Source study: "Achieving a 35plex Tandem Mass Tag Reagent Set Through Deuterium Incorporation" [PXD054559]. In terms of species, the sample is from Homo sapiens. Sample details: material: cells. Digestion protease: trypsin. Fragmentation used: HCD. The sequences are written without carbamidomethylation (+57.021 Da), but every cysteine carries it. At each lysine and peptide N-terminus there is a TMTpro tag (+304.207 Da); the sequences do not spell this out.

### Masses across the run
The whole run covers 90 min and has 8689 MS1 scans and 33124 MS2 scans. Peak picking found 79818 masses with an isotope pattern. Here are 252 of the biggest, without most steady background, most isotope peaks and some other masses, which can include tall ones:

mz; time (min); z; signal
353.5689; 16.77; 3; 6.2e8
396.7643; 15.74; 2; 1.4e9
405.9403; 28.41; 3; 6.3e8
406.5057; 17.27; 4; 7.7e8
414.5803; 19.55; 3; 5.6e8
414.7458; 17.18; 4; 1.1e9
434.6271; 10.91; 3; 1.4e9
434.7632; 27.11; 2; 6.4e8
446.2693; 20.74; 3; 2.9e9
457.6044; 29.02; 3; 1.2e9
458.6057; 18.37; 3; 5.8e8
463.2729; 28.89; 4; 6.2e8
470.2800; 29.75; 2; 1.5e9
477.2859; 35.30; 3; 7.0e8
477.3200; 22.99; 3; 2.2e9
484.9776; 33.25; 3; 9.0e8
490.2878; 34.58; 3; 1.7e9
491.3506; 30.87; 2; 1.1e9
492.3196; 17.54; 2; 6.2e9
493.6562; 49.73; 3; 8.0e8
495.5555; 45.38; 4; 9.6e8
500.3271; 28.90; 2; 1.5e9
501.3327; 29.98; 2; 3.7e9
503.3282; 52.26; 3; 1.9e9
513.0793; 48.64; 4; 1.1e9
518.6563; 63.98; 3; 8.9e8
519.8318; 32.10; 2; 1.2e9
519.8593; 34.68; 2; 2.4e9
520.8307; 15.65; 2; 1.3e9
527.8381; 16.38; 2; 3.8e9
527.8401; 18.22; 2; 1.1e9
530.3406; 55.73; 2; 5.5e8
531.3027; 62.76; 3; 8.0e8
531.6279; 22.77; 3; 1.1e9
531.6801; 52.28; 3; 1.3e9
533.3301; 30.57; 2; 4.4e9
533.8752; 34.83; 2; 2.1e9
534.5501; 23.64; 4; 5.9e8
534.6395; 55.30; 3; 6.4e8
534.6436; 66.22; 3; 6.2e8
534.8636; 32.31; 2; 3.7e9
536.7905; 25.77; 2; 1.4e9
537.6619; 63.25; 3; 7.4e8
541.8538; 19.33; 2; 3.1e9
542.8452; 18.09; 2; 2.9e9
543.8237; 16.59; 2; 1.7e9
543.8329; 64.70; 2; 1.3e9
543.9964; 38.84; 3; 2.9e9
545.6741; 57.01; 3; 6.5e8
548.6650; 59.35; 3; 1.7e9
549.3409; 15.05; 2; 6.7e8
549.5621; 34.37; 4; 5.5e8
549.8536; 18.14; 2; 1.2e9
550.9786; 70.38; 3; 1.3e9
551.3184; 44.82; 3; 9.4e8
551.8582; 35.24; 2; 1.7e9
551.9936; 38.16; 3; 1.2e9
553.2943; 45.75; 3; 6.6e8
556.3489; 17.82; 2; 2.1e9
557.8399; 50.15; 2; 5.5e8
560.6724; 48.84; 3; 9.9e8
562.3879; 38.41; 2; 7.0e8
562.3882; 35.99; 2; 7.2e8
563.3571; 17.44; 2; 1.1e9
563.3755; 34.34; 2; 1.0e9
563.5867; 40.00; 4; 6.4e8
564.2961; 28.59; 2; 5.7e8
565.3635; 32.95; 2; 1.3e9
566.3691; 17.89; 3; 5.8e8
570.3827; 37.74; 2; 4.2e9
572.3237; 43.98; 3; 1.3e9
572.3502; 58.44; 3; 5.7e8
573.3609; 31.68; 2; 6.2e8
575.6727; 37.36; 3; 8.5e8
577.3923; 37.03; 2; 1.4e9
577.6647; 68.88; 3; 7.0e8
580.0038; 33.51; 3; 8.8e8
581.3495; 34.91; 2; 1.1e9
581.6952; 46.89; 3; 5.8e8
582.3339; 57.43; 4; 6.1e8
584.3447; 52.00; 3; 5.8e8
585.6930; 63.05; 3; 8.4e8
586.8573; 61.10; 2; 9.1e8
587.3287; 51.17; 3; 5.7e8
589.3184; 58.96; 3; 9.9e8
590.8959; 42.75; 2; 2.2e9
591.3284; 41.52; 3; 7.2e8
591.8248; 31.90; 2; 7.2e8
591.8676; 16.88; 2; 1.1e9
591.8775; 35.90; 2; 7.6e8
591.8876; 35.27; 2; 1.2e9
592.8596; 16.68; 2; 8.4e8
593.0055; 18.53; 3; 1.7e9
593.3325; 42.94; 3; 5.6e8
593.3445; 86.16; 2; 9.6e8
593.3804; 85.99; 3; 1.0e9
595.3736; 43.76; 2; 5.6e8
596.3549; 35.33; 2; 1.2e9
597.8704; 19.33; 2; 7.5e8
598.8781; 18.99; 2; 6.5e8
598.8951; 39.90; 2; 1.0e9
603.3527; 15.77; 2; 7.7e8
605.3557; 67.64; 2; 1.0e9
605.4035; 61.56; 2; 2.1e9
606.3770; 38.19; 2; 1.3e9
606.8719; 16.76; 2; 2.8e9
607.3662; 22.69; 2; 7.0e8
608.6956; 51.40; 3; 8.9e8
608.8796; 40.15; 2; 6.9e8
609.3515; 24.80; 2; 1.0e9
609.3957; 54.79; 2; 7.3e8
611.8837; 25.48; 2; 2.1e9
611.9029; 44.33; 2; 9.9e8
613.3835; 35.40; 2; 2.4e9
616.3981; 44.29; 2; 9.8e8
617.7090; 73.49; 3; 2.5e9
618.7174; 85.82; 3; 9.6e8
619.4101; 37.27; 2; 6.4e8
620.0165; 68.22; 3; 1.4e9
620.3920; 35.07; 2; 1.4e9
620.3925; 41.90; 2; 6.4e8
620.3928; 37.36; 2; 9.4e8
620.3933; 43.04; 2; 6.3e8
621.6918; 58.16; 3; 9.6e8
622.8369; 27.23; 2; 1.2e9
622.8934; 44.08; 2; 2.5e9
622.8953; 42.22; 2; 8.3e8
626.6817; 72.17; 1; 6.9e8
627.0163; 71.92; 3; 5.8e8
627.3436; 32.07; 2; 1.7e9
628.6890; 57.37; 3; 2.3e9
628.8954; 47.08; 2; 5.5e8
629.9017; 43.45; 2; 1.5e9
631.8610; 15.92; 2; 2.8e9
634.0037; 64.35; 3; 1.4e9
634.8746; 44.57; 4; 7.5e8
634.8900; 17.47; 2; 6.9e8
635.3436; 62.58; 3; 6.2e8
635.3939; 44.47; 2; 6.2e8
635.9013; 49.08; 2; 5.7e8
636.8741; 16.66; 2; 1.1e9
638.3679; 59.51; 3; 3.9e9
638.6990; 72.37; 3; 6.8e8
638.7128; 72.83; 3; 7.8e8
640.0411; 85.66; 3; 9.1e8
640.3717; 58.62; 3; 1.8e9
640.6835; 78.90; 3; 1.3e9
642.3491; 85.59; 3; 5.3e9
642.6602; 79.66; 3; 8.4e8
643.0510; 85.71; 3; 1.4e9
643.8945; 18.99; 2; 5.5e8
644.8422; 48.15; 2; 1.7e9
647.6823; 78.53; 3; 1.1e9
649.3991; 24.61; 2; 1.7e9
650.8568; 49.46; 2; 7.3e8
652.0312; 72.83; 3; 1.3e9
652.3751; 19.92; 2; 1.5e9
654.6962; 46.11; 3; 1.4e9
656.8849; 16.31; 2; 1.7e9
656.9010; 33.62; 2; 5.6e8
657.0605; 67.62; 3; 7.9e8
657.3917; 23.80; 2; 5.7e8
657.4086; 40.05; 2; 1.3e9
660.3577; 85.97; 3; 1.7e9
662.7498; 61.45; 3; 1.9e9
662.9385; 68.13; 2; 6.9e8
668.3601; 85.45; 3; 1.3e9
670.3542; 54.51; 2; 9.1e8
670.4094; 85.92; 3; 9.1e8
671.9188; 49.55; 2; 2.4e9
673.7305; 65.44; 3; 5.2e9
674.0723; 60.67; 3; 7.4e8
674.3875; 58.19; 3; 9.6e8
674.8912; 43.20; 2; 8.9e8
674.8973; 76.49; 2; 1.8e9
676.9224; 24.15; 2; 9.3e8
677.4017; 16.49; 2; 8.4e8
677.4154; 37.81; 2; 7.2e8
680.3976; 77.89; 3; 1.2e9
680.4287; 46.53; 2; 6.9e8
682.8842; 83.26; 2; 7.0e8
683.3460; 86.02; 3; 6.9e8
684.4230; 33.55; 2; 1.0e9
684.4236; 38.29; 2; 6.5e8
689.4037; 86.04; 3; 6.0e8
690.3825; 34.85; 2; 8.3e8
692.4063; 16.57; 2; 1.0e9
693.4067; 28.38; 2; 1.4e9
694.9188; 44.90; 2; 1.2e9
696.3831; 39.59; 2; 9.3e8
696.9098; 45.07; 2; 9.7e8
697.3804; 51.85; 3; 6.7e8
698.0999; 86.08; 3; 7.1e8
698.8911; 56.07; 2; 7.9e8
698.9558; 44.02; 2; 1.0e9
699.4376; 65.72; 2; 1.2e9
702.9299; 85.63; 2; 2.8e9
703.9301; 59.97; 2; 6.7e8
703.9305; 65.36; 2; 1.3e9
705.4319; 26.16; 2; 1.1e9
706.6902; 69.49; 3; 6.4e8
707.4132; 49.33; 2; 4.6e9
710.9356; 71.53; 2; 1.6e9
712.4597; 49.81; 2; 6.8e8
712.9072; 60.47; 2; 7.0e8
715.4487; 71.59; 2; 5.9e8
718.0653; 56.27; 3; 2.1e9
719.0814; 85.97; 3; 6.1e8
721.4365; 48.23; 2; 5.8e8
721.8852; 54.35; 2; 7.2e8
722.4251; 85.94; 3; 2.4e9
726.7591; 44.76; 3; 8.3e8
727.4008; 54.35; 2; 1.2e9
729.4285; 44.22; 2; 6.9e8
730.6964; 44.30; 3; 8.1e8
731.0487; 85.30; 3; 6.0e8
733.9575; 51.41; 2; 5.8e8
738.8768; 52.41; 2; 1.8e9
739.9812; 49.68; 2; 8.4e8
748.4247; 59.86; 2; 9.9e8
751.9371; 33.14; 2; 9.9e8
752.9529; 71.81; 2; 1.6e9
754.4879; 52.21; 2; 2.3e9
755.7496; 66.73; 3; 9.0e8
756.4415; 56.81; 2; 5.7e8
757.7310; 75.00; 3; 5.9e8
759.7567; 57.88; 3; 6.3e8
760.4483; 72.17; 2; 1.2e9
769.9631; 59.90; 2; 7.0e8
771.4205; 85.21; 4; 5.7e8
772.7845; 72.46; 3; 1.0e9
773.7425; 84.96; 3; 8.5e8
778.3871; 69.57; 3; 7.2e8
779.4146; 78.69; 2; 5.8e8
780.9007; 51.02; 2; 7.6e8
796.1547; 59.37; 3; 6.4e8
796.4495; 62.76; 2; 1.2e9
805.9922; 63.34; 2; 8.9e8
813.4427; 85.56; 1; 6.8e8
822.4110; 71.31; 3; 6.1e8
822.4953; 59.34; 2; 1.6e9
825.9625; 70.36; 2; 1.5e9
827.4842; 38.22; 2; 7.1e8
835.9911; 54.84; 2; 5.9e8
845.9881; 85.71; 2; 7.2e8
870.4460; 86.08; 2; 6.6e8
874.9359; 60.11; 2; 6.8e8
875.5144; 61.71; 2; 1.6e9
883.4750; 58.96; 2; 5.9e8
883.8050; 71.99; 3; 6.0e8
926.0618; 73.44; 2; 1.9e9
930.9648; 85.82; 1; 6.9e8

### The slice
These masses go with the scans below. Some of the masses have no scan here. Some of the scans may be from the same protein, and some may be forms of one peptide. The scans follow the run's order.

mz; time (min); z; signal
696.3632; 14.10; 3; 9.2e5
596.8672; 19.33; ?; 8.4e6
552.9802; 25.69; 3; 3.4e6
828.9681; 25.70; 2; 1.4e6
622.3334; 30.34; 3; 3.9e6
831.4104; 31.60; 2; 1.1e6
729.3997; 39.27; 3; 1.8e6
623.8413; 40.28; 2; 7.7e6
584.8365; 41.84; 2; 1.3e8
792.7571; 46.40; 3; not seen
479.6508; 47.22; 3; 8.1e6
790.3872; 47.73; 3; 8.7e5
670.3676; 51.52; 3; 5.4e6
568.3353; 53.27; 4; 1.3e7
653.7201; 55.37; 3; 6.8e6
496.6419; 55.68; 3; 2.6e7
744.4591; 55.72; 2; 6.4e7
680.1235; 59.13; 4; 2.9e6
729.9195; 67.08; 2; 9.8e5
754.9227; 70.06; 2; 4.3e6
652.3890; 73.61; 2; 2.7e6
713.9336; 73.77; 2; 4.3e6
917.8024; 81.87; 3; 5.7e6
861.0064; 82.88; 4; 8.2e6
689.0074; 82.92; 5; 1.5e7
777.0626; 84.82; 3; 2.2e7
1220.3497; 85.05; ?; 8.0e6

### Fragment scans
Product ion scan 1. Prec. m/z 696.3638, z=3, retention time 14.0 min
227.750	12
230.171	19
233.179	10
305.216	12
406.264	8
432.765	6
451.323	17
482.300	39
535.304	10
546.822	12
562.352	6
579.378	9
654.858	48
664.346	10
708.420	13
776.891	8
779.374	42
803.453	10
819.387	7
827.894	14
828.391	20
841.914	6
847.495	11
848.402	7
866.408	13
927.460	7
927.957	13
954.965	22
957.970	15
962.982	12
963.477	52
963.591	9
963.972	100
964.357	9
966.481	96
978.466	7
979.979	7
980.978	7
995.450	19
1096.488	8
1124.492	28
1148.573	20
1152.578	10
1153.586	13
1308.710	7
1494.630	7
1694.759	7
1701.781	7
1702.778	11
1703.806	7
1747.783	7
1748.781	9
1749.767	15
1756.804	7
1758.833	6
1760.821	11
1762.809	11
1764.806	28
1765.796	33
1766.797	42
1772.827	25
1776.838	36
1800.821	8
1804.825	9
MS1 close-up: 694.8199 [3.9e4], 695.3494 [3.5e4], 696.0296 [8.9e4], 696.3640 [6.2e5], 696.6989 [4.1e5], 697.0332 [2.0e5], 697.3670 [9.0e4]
Best match: TEEDSEEVREQK (0.99)
Source protein: Hsp90 co-chaperone Cdc37 (CDC37, Q16543)
Matched peaks: [(654.858, "y8++"), (779.374, "b4"), (482.300, "y5++"), (1124.492, "b7"), (995.450, "b6"), (451.323, "y1"), (866.408, "b5"), (708.420, "y3"), (305.216, "cleaved tag"), (546.822, "y6++"), (847.495, "y4-NH3"), (535.304, "b2"), (664.346, "b3"), (963.591, "y5"), (579.378, "y2"), (776.891, "y10++"), (406.264, "b1"), (848.402, "b5-H2O"), (1308.710, "y8"), (432.765, "y4++"), (562.352, "y2-NH3")]

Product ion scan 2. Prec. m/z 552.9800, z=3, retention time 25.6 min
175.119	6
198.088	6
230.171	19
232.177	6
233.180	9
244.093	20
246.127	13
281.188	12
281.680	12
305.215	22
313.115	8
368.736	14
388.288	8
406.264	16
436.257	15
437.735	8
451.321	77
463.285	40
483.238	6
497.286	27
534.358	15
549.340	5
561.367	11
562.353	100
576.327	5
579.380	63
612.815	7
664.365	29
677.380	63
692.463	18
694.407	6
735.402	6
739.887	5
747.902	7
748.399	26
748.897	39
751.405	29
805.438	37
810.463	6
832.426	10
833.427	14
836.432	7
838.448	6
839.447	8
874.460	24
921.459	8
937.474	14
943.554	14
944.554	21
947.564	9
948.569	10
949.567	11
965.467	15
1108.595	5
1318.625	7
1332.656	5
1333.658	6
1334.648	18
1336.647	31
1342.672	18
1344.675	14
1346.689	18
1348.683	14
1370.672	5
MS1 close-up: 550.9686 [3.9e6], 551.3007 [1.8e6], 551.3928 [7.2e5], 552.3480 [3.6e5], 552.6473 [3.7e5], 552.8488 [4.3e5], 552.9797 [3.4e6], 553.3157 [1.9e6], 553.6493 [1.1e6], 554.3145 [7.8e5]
Best match: TGVDQCIQK (0.99)
Source protein: Mediator of RNA polymerase II transcription subunit 28 (MED28, Q9H204)
Matched peaks: [(562.353, "b3"), (451.321, "y1"), (579.380, "y2"), (677.380, "b4"), (463.285, "b2"), (805.438, "b5"), (305.215, "cleaved tag"), (244.093, "int(DQ)"), (692.463, "y3"), (406.264, "b1"), (965.467, "b6"), (534.358, "a3"), (937.474, "a6"), (281.680, "y2-NH3++"), (561.367, "y2-H2O")]

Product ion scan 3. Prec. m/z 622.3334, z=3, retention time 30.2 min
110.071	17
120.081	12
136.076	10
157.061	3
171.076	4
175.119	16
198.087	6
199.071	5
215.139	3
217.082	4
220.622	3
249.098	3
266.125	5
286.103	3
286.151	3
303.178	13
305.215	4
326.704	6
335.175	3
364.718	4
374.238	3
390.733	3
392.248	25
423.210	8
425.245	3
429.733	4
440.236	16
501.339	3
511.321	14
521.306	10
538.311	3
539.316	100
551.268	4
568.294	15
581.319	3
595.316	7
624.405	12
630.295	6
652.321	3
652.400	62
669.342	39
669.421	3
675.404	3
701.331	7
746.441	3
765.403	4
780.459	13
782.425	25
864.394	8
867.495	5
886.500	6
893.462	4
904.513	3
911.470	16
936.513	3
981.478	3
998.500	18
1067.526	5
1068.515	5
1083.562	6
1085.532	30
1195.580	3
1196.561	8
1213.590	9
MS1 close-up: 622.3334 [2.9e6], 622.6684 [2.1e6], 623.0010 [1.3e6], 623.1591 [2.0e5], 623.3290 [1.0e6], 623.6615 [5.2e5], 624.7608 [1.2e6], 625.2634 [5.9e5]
Best match: SFIQSSELTQHQR (0.99)
Source protein: Zinc finger protein 629 (ZNF629, Q9UEG4)
Matched peaks: [(539.316, "b2"), (652.400, "b3"), (669.342, "y5"), (1085.532, "y9"), (782.425, "y6"), (392.248, "b1"), (998.500, "y8"), (110.071, "Imm-H"), (911.470, "y7"), (440.236, "y3"), (175.119, "y1"), (568.294, "y4"), (511.321, "a2"), (780.459, "b4"), (303.178, "y2"), (624.405, "a3"), (120.081, "Imm-F"), (521.306, "b2-H2O"), (1213.590, "y10"), (423.210, "y3-NH3"), (1196.561, "y10-NH3"), (1083.562, "b7"), (199.071, "int(SE-H2O)"), (1068.515, "y9-NH3"), (1067.526, "y9-H2O"), (266.125, "int(QH)"), (867.495, "b5"), (551.268, "y4-NH3"), (217.082, "int(SE)"), (765.403, "y6-NH3"), (305.215, "cleaved tag"), (893.462, "y7-H2O"), (652.321, "y5-NH3"), (335.175, "y5++"), (286.151, "y2-NH3"), (936.513, "b6-H2O"), (220.622, "y3++"), (981.478, "y8-NH3"), (215.139, "int(LT)"), (1195.580, "y10-H2O")]

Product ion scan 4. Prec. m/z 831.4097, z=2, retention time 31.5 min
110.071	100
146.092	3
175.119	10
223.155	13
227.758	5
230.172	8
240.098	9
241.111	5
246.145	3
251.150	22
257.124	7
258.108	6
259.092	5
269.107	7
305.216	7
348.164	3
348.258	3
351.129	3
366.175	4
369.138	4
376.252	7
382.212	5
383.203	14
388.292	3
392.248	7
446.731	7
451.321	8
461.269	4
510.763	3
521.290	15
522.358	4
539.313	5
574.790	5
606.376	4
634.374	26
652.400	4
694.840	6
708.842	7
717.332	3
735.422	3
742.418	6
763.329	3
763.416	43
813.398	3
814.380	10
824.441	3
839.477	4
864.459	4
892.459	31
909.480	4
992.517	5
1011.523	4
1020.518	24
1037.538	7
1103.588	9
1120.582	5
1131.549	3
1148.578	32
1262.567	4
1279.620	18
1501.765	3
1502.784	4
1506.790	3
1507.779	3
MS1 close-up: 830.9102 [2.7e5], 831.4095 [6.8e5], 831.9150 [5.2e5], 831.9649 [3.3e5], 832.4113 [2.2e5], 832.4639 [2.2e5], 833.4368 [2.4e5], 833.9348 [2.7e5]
Best match: SELEEQQMHLN (0.99)
Source protein: Cytoplasmic dynein 1 heavy chain 1 (DYNC1H1, Q14204)
Matched peaks: [(110.071, "Imm-H"), (763.416, "b4"), (1148.578, "b7"), (892.459, "b5"), (634.374, "b3"), (1020.518, "b6"), (251.150, "int(HL)"), (1279.620, "b8"), (521.290, "b2"), (383.203, "y3"), (223.155, "int(HL-CO)"), (240.098, "int(EQ-H2O)"), (708.842, "b9++"), (269.107, "int(MH)"), (305.216, "cleaved tag"), (392.248, "b1"), (257.124, "int(QQ)"), (258.108, "int(EQ)"), (241.111, "int(MH-CO)"), (992.517, "a6"), (259.092, "int(EE)"), (1120.582, "a7"), (864.459, "a5"), (606.376, "a3"), (366.175, "y3-NH3"), (735.422, "a4"), (1131.549, "b7-NH3"), (246.145, "y2")]

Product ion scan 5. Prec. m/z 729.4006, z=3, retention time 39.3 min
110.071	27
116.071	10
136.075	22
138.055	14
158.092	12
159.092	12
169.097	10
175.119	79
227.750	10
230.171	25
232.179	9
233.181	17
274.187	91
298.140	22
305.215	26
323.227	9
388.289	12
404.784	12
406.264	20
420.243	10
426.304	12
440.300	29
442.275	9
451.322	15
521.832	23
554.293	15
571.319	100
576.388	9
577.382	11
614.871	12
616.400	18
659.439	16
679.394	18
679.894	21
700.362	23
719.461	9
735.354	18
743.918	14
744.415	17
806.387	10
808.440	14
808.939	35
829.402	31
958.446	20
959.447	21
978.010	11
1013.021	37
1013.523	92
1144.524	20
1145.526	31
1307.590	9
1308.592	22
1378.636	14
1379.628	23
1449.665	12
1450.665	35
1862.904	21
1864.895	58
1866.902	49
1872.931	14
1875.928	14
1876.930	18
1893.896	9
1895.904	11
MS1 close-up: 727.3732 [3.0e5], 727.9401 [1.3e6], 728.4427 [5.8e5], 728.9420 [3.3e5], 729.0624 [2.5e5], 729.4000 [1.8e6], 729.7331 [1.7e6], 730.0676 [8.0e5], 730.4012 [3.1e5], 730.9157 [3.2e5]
Best match: KAAYWEEEPAEVR (0.99)
Source protein: SEC23-interacting protein (SEC23IP, Q9Y6Y8)
Matched peaks: [(571.319, "y5"), (274.187, "y2"), (175.119, "y1"), (829.402, "y7"), (440.300, "b3++"), (305.215, "cleaved tag"), (521.832, "b4++"), (700.362, "y6"), (1379.628, "y11 13C"), (136.075, "Imm-Y"), (298.140, "int(EPA)"), (679.894, "b6++ 13C"), (959.447, "y8 13C"), (958.446, "y8"), (1144.524, "y9"), (679.394, "b6++"), (744.415, "b7++ 13C"), (554.293, "y5-NH3"), (743.918, "b7++"), (808.440, "b8++"), (1378.636, "y11"), (404.784, "b2++"), (158.092, "y1-NH3"), (1449.665, "y12"), (159.092, "Imm-W"), (614.871, "b5++"), (1307.590, "y10")]

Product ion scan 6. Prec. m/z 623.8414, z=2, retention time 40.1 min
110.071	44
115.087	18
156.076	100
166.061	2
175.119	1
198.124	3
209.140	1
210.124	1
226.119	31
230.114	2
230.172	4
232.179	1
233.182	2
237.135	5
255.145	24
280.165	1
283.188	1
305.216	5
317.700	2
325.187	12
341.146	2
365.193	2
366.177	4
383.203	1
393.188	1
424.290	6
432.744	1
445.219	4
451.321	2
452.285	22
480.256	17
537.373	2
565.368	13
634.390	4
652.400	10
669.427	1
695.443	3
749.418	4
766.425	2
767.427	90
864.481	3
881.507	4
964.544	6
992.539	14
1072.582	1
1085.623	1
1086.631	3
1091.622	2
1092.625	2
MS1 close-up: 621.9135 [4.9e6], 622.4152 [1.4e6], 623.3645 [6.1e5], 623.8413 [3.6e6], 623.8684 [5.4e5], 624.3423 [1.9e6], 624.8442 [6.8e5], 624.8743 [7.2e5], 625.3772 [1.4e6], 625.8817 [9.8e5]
Best match: FLSDPQVH (0.99)
Source protein: Cytoplasmic dynein 1 heavy chain 1 (DYNC1H1, Q14204)
Matched peaks: [(156.076, "y1"), (767.427, "b4"), (110.071, "Imm-H"), (226.119, "int(PQ)"), (255.145, "y2"), (452.285, "b1"), (480.256, "y4"), (992.539, "b6"), (565.368, "b2"), (325.187, "int(PQV)"), (652.400, "b3"), (424.290, "a1"), (964.544, "a6"), (237.135, "y2-H2O"), (305.216, "cleaved tag"), (749.418, "b4-H2O"), (634.390, "b3-H2O"), (366.177, "y3-NH3"), (864.481, "b5"), (198.124, "int(PQ-CO)"), (537.373, "a2"), (365.193, "y3-H2O"), (341.146, "int(DPQ)"), (383.203, "y3")]

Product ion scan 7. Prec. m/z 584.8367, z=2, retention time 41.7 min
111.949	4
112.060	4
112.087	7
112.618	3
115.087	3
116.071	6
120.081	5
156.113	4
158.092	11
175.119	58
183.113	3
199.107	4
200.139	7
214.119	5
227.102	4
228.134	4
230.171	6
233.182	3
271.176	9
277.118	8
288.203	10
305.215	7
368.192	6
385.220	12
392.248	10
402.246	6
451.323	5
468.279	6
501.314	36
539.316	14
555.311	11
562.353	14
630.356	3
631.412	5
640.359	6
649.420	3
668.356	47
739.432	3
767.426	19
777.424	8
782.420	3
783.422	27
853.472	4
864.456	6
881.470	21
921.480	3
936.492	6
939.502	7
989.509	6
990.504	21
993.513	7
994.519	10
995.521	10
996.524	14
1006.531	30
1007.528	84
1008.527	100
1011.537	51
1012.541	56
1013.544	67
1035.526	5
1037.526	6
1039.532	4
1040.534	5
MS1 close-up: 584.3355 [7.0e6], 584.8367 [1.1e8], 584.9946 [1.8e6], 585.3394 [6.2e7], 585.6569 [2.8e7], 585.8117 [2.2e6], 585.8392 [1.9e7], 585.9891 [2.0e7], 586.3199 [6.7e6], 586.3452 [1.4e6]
Best match: SFEVNLR (0.99)
Source protein: L-xylulose reductase (DCXR, Q7Z4W1)
Matched peaks: [(175.119, "y1"), (668.356, "b3"), (501.314, "y4"), (881.470, "b5"), (767.426, "b4"), (539.316, "b2"), (385.220, "y3-NH3"), (158.092, "y1-NH3"), (392.248, "b1"), (288.203, "y2"), (271.176, "y2-NH3"), (777.424, "y6"), (305.215, "cleaved tag"), (112.087, "Imm-R-NH3"), (640.359, "a3"), (402.246, "y3"), (120.081, "Imm-F"), (853.472, "a5"), (630.356, "y5"), (739.432, "a4")]

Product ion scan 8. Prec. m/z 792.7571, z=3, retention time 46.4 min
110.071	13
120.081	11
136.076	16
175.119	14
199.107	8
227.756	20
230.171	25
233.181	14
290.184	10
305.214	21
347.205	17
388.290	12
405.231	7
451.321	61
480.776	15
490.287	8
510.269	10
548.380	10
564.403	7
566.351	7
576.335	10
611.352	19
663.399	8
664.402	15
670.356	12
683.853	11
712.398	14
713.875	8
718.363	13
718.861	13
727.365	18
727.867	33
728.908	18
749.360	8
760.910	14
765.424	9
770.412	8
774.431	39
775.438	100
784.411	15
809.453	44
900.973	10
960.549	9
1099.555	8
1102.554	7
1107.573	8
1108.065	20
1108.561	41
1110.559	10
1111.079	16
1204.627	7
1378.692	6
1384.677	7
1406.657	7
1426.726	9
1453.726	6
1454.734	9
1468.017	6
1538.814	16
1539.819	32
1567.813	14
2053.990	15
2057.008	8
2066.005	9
Best match: GVDRIDENYSLPTCK selected as M+1 (0.98)
Source protein: SEC23-interacting protein (SEC23IP, Q9Y6Y8)
Matched peaks: [(451.321, "y1"), (809.453, "y4"), (727.867, "b10++ 13C"), (305.214, "cleaved tag"), (611.352, "y2"), (727.365, "b10++"), (136.076, "Imm-Y"), (480.776, "b6++"), (712.398, "y3"), (718.861, "b10-NH3++"), (718.363, "b10-H2O++"), (683.853, "b9++"), (576.335, "b3"), (1454.734, "b10 13C"), (960.549, "b6"), (405.231, "y4++"), (1453.726, "b10")]

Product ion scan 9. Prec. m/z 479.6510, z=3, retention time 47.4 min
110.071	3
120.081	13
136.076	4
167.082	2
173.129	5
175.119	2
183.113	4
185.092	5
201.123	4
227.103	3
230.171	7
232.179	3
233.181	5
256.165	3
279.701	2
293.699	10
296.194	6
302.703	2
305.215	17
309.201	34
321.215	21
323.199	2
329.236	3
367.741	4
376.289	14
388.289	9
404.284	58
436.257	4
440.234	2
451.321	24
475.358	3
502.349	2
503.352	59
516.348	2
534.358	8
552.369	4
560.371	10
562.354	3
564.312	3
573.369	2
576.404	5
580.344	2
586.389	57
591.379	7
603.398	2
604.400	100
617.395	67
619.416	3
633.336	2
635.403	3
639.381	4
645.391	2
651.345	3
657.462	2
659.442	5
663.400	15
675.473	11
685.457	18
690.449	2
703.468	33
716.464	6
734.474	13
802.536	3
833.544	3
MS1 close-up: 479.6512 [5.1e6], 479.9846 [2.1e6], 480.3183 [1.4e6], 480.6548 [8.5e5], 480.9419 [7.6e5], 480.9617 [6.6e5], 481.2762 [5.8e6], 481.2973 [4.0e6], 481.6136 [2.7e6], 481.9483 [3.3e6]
Best match: VVTVVTT(-h2o)K (0.45); alternatively VVTVVT(-h2o)TK (0.45)
These differ only in where the modification sits.
Source protein: Probable ATP-dependent RNA helicase DDX46 (DDX46, Q7L014)
Matched peaks, taking the likeliest candidate: [(604.400, "b3"), (617.395, "y3-H2O"), (503.352, "b2"), (404.284, "b1"), (586.389, "b3-H2O"), (309.201, "y3-H2O++"), (703.468, "b4"), (451.321, "y1"), (685.457, "b4-H2O"), (305.215, "cleaved tag"), (376.289, "a1"), (734.474, "y4"), (675.473, "a4"), (534.358, "y2"), (716.464, "y4-H2O"), (185.092, "int(TT(-h2o))"), (576.404, "a3"), (173.129, "int(VT-CO)"), (367.741, "y4++"), (201.123, "int(VT)"), (183.113, "int(VT-H2O)"), (802.536, "b5"), (475.358, "a2"), (635.403, "y3"), (833.544, "y5"), (167.082, "int(TT(-h2o)-H2O)"), (516.348, "y2-H2O")]

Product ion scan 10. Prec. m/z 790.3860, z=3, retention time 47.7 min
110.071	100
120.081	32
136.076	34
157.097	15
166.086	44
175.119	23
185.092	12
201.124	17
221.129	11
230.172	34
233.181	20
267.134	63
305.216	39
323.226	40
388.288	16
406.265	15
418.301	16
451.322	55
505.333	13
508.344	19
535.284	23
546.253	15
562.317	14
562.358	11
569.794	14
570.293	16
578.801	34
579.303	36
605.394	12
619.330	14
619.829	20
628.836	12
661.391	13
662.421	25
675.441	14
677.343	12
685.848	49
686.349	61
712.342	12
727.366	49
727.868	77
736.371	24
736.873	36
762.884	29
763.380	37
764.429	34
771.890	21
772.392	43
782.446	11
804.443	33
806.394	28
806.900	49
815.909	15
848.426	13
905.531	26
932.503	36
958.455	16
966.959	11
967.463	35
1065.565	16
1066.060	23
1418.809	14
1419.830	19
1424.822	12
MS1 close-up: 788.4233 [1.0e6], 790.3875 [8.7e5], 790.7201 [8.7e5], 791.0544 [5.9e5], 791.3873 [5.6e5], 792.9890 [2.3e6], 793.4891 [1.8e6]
Best match: QELEQHSVDTASTSDAVTF (0.99)
Source protein: Cytoplasmic dynein 1 heavy chain 1 (DYNC1H1, Q14204)
Matched peaks: [(110.071, "Imm-H"), (727.868, "b10-H2O++ 13C"), (267.134, "y2"), (686.349, "b9++ 13C"), (685.848, "b9++"), (806.900, "b12-NH3++"), (727.366, "b10-H2O++"), (166.086, "y1"), (305.216, "cleaved tag"), (763.380, "b11-NH3++"), (579.303, "b7++ 13C"), (736.873, "b10++ 13C"), (932.503, "b5"), (578.801, "b7++"), (804.443, "b4"), (120.081, "Imm-F"), (762.884, "b11-H2O++"), (806.394, "b12-H2O++"), (736.371, "b10++"), (535.284, "b6++"), (771.890, "b11++"), (619.829, "b8-H2O++ 13C"), (201.124, "int(VT)"), (570.293, "b7-H2O++ 13C"), (958.455, "b15-NH3++"), (569.794, "b7-H2O++"), (619.330, "b8-H2O++"), (562.317, "b2"), (966.959, "b15++")]

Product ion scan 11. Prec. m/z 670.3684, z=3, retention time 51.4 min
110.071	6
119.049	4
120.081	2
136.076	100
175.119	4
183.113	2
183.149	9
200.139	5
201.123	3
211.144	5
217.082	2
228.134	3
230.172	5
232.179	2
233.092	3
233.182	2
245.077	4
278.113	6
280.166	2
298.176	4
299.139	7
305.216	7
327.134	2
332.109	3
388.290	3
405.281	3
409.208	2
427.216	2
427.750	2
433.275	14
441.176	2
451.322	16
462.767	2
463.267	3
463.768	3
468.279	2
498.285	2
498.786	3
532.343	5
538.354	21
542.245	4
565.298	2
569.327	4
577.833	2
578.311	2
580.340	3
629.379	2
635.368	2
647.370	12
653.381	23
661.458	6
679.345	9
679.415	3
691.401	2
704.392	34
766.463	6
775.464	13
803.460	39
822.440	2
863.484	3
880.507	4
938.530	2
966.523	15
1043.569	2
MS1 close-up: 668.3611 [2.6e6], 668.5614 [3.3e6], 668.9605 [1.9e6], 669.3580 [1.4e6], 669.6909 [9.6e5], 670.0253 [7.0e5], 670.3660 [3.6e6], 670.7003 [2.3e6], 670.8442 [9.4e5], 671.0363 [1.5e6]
Best match: QVDGVYYNLDSK (0.99)
Source protein: Josephin-2 (JOSD2, Q8TAC2)
Matched peaks: [(136.076, "Imm-Y"), (803.460, "b5"), (704.392, "b4"), (653.381, "y3"), (538.354, "y2"), (451.322, "y1"), (966.523, "b6"), (433.275, "b1"), (775.464, "a5"), (647.370, "b3"), (299.139, "int(YY-CO)"), (305.216, "cleaved tag"), (278.113, "int(YN)"), (766.463, "y4"), (532.343, "b2"), (200.139, "int(NL-CO)"), (880.507, "y5"), (228.134, "int(NL)"), (863.484, "y5-NH3"), (405.281, "a1"), (938.530, "a6"), (635.368, "y3-H2O"), (441.176, "int(YYN)"), (1043.569, "y6"), (327.134, "int(YY)")]

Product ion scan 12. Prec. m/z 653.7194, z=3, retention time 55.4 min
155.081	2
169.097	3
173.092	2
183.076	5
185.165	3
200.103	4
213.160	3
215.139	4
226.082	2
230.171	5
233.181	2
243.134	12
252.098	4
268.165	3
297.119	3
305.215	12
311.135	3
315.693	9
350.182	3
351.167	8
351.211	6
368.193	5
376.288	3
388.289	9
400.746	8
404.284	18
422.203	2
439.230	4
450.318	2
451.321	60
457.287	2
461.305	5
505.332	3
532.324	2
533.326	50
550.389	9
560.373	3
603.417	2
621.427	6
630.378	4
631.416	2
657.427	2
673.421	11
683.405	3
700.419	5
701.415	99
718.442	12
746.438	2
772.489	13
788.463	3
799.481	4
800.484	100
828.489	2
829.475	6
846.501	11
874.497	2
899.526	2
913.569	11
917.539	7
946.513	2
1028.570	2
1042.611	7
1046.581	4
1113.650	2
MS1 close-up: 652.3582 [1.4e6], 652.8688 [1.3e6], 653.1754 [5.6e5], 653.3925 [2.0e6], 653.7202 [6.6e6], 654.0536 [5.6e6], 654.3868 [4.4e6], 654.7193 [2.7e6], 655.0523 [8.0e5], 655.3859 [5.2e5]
Best match: VEPAVIEAQN(-nh3)AVK (0.65); alternatively VEPAVIEAQ(-nh3)NAVK (0.10)
These differ only in where the modification sits.
Source protein: Cytoplasmic dynein 1 heavy chain 1 (DYNC1H1, Q14204), if the peptide is right
Matched peaks, taking the likeliest candidate: [(800.484, "b5"), (701.415, "b4"), (451.321, "y1"), (533.326, "b2"), (404.284, "b1"), (772.489, "a5"), (305.215, "cleaved tag"), (243.134, "int(IE)"), (718.442, "y4"), (913.569, "b6"), (673.421, "a4"), (846.501, "y5"), (550.389, "y2"), (917.539, "y6"), (1042.611, "b7"), (621.427, "y3"), (351.211, "y4-NH3++"), (829.475, "y5-NH3"), (630.378, "b3"), (1046.581, "y7"), (215.139, "int(IE-CO)"), (200.103, "int(AQ)"), (376.288, "a1"), (185.165, "int(VI-CO)"), (297.119, "int(AQN(-nh3))"), (683.405, "b4-H2O"), (213.160, "int(VI)"), (169.097, "int(PA)"), (268.165, "int(PAV)"), (505.332, "a2"), (226.082, "int(QN(-nh3))"), (1028.570, "y7-H2O"), (1113.650, "b8"), (603.417, "y3-H2O")]

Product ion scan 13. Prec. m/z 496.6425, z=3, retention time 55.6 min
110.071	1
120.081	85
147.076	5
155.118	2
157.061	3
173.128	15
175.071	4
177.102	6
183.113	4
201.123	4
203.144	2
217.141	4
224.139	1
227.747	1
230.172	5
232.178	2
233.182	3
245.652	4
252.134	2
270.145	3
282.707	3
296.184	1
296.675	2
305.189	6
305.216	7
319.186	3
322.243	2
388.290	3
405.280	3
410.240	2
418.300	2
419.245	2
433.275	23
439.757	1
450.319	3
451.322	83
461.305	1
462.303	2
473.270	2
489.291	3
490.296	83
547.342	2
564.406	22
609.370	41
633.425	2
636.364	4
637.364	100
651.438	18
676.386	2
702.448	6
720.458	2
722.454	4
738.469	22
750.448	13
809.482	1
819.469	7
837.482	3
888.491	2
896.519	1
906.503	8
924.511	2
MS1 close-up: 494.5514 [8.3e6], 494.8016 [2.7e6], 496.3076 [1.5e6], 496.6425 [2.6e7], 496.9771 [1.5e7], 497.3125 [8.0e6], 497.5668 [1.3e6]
Best match: QGFISSLK (0.99)
Source protein: SEC23-interacting protein (SEC23IP, Q9Y6Y8)
Matched peaks: [(637.364, "b3"), (120.081, "Imm-F"), (451.322, "y1"), (490.296, "b2"), (609.370, "a3"), (433.275, "b1"), (738.469, "y4"), (564.406, "y2"), (651.438, "y3"), (173.128, "int(IS-CO)"), (750.448, "b4"), (906.503, "b6-H2O"), (819.469, "b5-H2O"), (305.216, "cleaved tag"), (147.076, "int(SS-CO)"), (175.071, "int(SS)"), (183.113, "int(IS-H2O)"), (201.123, "int(IS)"), (722.454, "a4"), (282.707, "y2++"), (837.482, "b5"), (405.280, "a1"), (157.061, "int(SS-H2O)"), (473.270, "b2-NH3"), (720.458, "y4-H2O"), (462.303, "a2"), (633.425, "y3-H2O"), (924.511, "b6"), (896.519, "a6"), (809.482, "a5")]

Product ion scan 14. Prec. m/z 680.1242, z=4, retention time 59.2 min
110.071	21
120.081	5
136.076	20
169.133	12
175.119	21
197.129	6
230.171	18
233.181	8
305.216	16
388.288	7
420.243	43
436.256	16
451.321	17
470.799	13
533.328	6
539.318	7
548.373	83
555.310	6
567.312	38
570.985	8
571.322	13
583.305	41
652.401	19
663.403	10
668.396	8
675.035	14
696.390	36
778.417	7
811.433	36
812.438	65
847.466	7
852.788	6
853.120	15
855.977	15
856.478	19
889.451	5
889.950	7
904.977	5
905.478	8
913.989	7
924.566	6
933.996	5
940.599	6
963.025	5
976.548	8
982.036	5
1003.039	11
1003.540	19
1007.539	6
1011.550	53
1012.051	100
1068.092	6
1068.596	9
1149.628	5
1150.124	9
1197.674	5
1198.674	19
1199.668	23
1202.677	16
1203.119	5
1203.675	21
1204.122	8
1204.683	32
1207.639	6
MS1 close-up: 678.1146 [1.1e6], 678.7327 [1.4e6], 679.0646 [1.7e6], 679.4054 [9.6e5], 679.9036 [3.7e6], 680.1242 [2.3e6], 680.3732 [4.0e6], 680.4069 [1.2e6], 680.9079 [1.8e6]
Best match: DYIPVDQEELRDYVKAR (0.90)
Source protein: Cytoplasmic dynein 1 heavy chain 1 (DYNC1H1, Q14204)
Matched peaks: [(1012.051, "y14++ 13C"), (1011.550, "y14++"), (420.243, "b1"), (583.305, "b2"), (696.390, "b3"), (175.119, "y1"), (136.076, "Imm-Y"), (856.478, "y11++ 13C"), (1003.540, "y14-NH3++ 13C"), (305.216, "cleaved tag"), (855.977, "y11++"), (571.322, "y11+++ 13C"), (470.799, "y5++"), (1003.039, "y14-NH3++"), (1150.124, "y16++ 13C"), (1068.596, "y15++ 13C"), (668.396, "a3"), (570.985, "y11+++"), (905.478, "y12-NH3++ 13C"), (847.466, "y11-NH3++"), (889.950, "b12++ 13C"), (1068.092, "y15++"), (555.310, "a2"), (940.599, "y5"), (1007.539, "b6"), (904.977, "y12-NH3++"), (963.025, "y13++"), (1149.628, "y16++"), (889.451, "b12++")]

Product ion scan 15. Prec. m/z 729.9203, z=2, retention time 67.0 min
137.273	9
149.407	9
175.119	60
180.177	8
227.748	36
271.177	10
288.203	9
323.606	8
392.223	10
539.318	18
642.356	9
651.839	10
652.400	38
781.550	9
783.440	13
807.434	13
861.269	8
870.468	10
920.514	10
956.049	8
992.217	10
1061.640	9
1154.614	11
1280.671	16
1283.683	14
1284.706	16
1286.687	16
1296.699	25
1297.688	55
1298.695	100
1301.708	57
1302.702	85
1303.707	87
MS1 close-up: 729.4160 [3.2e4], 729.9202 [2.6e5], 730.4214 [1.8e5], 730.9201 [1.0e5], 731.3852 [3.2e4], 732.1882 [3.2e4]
Best match: SFIMSSTLIR (0.99)
Source protein: Zinc finger protein 629 (ZNF629, Q9UEG4)
Matched peaks: [(175.119, "y1"), (652.400, "b3"), (539.318, "b2"), (1284.706, "b9"), (783.440, "b4"), (807.434, "y7"), (870.468, "b5"), (271.177, "y2-NH3"), (920.514, "y8"), (288.203, "y2")]

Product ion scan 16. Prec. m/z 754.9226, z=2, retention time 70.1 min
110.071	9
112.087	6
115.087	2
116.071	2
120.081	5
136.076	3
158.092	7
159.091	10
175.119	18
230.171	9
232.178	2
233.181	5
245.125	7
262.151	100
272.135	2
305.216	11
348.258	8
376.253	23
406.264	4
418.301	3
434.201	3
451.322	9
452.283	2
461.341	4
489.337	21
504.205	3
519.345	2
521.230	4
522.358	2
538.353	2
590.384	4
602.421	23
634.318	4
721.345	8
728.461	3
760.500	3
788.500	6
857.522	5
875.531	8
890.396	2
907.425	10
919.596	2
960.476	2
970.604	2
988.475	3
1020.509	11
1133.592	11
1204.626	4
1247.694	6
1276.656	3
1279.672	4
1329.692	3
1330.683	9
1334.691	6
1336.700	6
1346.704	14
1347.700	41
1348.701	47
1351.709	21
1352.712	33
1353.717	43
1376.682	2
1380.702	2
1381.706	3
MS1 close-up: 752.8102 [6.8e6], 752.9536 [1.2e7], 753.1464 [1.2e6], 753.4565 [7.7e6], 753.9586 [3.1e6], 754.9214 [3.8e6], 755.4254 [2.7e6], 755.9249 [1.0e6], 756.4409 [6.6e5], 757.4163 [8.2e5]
Best match: AILWSLSGDSR (0.99)
Source protein: Cytoplasmic dynein 1 heavy chain 1 (DYNC1H1, Q14204)
Matched peaks: [(262.151, "y2"), (376.253, "b1"), (602.421, "b3"), (489.337, "b2"), (175.119, "y1"), (305.216, "cleaved tag"), (1020.509, "y9"), (1133.592, "y10"), (907.425, "y8"), (159.091, "Imm-W"), (875.531, "b5"), (721.345, "y7"), (348.258, "a1"), (245.125, "y2-NH3"), (158.092, "y1-NH3"), (788.500, "b4"), (1247.694, "b9"), (112.087, "Imm-R-NH3"), (857.522, "b5-H2O"), (461.341, "a2"), (521.230, "y5"), (634.318, "y6"), (504.205, "y5-NH3"), (434.201, "y4"), (760.500, "a4"), (970.604, "b6-H2O"), (890.396, "y8-NH3")]

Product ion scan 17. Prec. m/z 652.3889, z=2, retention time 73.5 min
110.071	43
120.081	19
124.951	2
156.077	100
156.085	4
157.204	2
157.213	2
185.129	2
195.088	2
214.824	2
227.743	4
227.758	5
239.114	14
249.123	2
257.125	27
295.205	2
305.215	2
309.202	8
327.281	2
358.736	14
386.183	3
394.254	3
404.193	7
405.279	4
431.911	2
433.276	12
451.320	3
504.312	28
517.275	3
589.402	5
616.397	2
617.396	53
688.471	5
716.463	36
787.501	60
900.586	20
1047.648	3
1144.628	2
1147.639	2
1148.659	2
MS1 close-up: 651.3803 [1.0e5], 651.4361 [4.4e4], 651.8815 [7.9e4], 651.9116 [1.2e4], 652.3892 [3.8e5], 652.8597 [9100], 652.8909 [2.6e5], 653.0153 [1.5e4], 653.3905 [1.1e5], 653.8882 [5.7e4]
Best match: QALVAIFTH (0.99)
Source protein: Cytoplasmic dynein 1 heavy chain 1 (DYNC1H1, Q14204)
Matched peaks: [(156.077, "y1"), (787.501, "b5"), (617.396, "b3"), (110.071, "Imm-H"), (716.463, "b4"), (504.312, "b2"), (257.125, "y2"), (900.586, "b6"), (120.081, "Imm-F"), (239.114, "y2-H2O"), (433.276, "b1"), (404.193, "y3"), (589.402, "a3"), (688.471, "a4"), (405.279, "a1"), (1047.648, "b7"), (517.275, "y4"), (386.183, "y3-H2O"), (249.123, "int(FT)"), (305.215, "cleaved tag"), (185.129, "int(AL)")]

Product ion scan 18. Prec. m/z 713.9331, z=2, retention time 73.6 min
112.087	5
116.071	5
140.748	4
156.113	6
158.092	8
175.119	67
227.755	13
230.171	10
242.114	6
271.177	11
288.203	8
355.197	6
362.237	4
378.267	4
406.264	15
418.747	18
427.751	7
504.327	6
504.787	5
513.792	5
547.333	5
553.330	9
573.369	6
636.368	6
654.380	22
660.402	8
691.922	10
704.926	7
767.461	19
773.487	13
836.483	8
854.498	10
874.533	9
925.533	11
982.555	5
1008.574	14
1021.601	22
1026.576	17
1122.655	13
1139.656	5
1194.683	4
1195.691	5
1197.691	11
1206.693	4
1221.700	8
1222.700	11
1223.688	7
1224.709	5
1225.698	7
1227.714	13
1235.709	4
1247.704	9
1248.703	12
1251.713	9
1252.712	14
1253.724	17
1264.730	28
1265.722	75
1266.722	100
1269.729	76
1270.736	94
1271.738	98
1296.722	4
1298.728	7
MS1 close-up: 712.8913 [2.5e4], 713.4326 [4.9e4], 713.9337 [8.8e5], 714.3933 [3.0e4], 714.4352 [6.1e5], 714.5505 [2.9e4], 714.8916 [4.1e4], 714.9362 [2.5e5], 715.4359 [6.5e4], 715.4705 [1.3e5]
Best match: TFTLSATLLR (0.99)
Source protein: Zinc finger protein 629 (ZNF629, Q9UEG4)
Matched peaks: [(175.119, "y1"), (654.380, "b3"), (1021.601, "y9"), (767.461, "b4"), (1026.576, "b7"), (406.264, "b1"), (1008.574, "b7-H2O"), (773.487, "y7"), (925.533, "b6"), (271.177, "y2-NH3"), (854.498, "b5"), (553.330, "b2"), (874.533, "y8"), (660.402, "y6"), (836.483, "b5-H2O"), (288.203, "y2"), (158.092, "y1-NH3"), (704.926, "prec-H2O++"), (573.369, "y5"), (636.368, "b3-H2O"), (112.087, "Imm-R-NH3"), (1139.656, "b8"), (378.267, "a1")]

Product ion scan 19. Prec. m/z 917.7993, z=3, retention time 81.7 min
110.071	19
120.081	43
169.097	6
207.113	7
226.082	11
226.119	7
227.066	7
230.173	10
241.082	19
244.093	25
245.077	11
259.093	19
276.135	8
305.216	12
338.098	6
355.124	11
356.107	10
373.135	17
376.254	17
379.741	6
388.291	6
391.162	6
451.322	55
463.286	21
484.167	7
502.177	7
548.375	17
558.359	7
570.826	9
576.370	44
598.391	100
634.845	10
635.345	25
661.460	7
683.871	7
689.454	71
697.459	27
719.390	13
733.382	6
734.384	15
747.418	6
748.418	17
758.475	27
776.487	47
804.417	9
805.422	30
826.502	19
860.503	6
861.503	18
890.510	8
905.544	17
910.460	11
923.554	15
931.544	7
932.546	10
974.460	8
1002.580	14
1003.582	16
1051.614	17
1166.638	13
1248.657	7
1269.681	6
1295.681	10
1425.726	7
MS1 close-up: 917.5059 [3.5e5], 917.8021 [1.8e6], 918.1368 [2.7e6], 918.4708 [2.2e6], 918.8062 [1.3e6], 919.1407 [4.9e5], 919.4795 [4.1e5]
Best match: ASLLSFQDEEEENEEVFK (0.99)
Source protein: PAX3- and PAX7-binding protein 1 (PAXBP1, Q9Y5B6)
Matched peaks: [(598.391, "y2"), (689.454, "b4"), (451.322, "y1"), (776.487, "b5"), (576.370, "b3"), (120.081, "Imm-F"), (697.459, "y3"), (758.475, "b5-H2O"), (244.093, "int(QD)"), (463.286, "b2"), (259.093, "int(EE)"), (241.082, "int(EE-H2O)"), (826.502, "y4"), (548.375, "a3"), (376.254, "b1"), (905.544, "b6-H2O"), (1051.614, "b7"), (373.135, "int(QDE)"), (923.554, "b6"), (1166.638, "b8"), (305.216, "cleaved tag"), (245.077, "int(DE)"), (355.124, "int(QDE-H2O)"), (1295.681, "b9"), (276.135, "int(FQ)"), (502.177, "int(QDEE)"), (227.066, "int(DE-H2O)"), (661.460, "a4"), (558.359, "b3-H2O"), (391.162, "int(FQD)")]

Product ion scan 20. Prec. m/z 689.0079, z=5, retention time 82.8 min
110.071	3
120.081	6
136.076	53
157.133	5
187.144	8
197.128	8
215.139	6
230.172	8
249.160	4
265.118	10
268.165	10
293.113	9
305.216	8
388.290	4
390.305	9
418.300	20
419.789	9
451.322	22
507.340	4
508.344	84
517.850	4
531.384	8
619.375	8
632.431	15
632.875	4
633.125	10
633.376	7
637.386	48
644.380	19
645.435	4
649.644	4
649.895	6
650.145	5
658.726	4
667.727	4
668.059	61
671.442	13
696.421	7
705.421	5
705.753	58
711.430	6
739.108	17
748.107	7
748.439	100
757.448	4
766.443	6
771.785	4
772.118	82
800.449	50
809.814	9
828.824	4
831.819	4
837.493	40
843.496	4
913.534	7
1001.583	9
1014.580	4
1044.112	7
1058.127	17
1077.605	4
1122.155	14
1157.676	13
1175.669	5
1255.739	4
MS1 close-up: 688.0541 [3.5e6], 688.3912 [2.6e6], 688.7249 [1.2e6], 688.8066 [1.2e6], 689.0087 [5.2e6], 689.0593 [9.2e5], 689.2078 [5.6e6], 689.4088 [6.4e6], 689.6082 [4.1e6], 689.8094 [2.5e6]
Best match: TKPVTGNLRPEEALQALTIYEGK (0.99)
Source protein: Cytoplasmic dynein 1 heavy chain 1 (DYNC1H1, Q14204)
Matched peaks: [(748.439, "b15+++"), (508.344, "y2"), (772.118, "b16+++"), (668.059, "b13+++"), (705.753, "b14+++"), (136.076, "Imm-Y"), (800.449, "y4"), (637.386, "y3"), (451.322, "y1"), (644.380, "b12+++"), (1058.127, "b14++"), (1122.155, "b15++"), (1157.676, "b16++"), (265.118, "int(YE-CO)"), (809.814, "b17+++"), (1001.583, "b13++"), (419.789, "b2++"), (293.113, "int(YE)"), (197.128, "int(PV)"), (187.144, "int(LT-CO)"), (619.375, "y3-H2O"), (305.216, "cleaved tag"), (913.534, "y5"), (215.139, "int(LT)"), (843.496, "b18+++"), (517.850, "b4++"), (1014.580, "y6"), (1255.739, "b18-H2O++")]

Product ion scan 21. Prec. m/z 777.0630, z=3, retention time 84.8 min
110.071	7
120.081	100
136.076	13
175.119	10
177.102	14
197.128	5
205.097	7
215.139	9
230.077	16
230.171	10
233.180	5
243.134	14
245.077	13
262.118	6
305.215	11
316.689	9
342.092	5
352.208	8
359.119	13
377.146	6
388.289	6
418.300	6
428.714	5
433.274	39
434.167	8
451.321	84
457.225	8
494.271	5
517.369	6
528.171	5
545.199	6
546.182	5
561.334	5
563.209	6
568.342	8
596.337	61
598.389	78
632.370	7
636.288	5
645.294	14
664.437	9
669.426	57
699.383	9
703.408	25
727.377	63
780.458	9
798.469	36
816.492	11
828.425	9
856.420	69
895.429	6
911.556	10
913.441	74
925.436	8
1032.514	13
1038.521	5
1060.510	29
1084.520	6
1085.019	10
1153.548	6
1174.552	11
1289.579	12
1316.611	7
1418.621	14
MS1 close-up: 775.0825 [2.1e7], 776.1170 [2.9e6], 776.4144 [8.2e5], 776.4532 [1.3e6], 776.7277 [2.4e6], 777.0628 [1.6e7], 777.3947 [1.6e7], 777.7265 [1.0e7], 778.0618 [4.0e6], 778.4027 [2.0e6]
Best match: QYMEGFNDELEAFK (0.99)
Source protein: Hsp90 co-chaperone Cdc37 (CDC37, Q16543)
Matched peaks: [(120.081, "Imm-F"), (451.321, "y1"), (598.389, "y2"), (913.441, "b5"), (856.420, "b4"), (727.377, "b3"), (596.337, "b2"), (669.426, "y3"), (433.274, "b1"), (798.469, "y4"), (1060.510, "b6"), (230.077, "int(ND)"), (243.134, "int(EL)"), (177.102, "int(GF-CO)"), (1418.621, "b9"), (245.077, "int(DE)"), (359.119, "int(NDE)"), (1032.514, "a6"), (136.076, "Imm-Y"), (1289.579, "b8"), (305.215, "cleaved tag"), (1174.552, "b7"), (911.556, "y5"), (699.383, "a3"), (780.458, "y4-H2O"), (215.139, "int(EL-CO)"), (828.425, "a4"), (434.167, "int(GFND)"), (568.342, "a2"), (205.097, "int(GF)"), (377.146, "int(FND)"), (895.429, "b5-H2O"), (262.118, "int(FN)")]

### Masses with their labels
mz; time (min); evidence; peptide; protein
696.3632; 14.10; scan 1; TEEDSEEVREQK; CDC37
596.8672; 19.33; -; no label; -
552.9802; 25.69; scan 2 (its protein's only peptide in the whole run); TGVDQCIQK; MED28 (rests on one peptide)
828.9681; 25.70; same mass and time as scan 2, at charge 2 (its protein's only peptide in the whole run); TGVDQCIQK; MED28 (rests on one peptide)
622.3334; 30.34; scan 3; SFIQSSELTQHQR; ZNF629
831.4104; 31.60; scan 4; SELEEQQMHLN; DYNC1H1
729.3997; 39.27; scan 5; KAAYWEEEPAEVR; SEC23IP
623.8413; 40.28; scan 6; FLSDPQVH; DYNC1H1
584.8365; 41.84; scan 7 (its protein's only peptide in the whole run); SFEVNLR; DCXR (rests on one peptide)
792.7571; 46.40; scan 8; GVDRIDENYSLPTCK selected as M+1; SEC23IP
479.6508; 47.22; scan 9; VVTVVTT(-h2o)K (site uncertain); DDX46
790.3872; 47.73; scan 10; QELEQHSVDTASTSDAVTF; DYNC1H1
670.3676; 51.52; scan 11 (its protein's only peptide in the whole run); QVDGVYYNLDSK; JOSD2 (rests on one peptide)
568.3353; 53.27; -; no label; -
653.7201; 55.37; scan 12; VEPAVIEAQN(-nh3)AVK (uncertain); DYNC1H1, if the peptide is right
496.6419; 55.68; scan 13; QGFISSLK; SEC23IP
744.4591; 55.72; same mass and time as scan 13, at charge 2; QGFISSLK; SEC23IP
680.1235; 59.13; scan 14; DYIPVDQEELRDYVKAR; DYNC1H1
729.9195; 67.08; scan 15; SFIMSSTLIR; ZNF629
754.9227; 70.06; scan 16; AILWSLSGDSR; DYNC1H1
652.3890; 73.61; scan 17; QALVAIFTH; DYNC1H1
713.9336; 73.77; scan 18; TFTLSATLLR; ZNF629
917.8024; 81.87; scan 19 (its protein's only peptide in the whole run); ASLLSFQDEEEENEEVFK; PAXBP1 (rests on one peptide)
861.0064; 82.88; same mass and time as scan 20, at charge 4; TKPVTGNLRPEEALQALTIYEGK; DYNC1H1
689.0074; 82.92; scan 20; TKPVTGNLRPEEALQALTIYEGK; DYNC1H1
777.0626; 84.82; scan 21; QYMEGFNDELEAFK; CDC37
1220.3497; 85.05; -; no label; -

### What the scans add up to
- Scans 1 and 21: 2 peptides of Hsp90 co-chaperone Cdc37 (CDC37, Q16543). These scans cover residues 136-147 and 247-260 of its 378 residues.
- Scans 3, 15 and 18: 3 peptides of Zinc finger protein 629 (ZNF629, Q9UEG4). These scans cover residues 326-338, 382-391 and 438-447 of its 869 residues.
- Scans 4, 6, 10, 14, 16, 17 and 20: 7 peptides of Cytoplasmic dynein 1 heavy chain 1 (DYNC1H1, Q14204). These scans cover residues 68-75, 355-363, 1151-1169, 1264-1286, 2497-2507, 2880-2896 and 3192-3202 of its 4646 residues. Scan 12 may belong here too.
- Scans 5, 8 and 13: 3 peptides of SEC23-interacting protein (SEC23IP, Q9Y6Y8). These scans cover residues 329-341, 801-815 and 872-879 of its 1000 residues.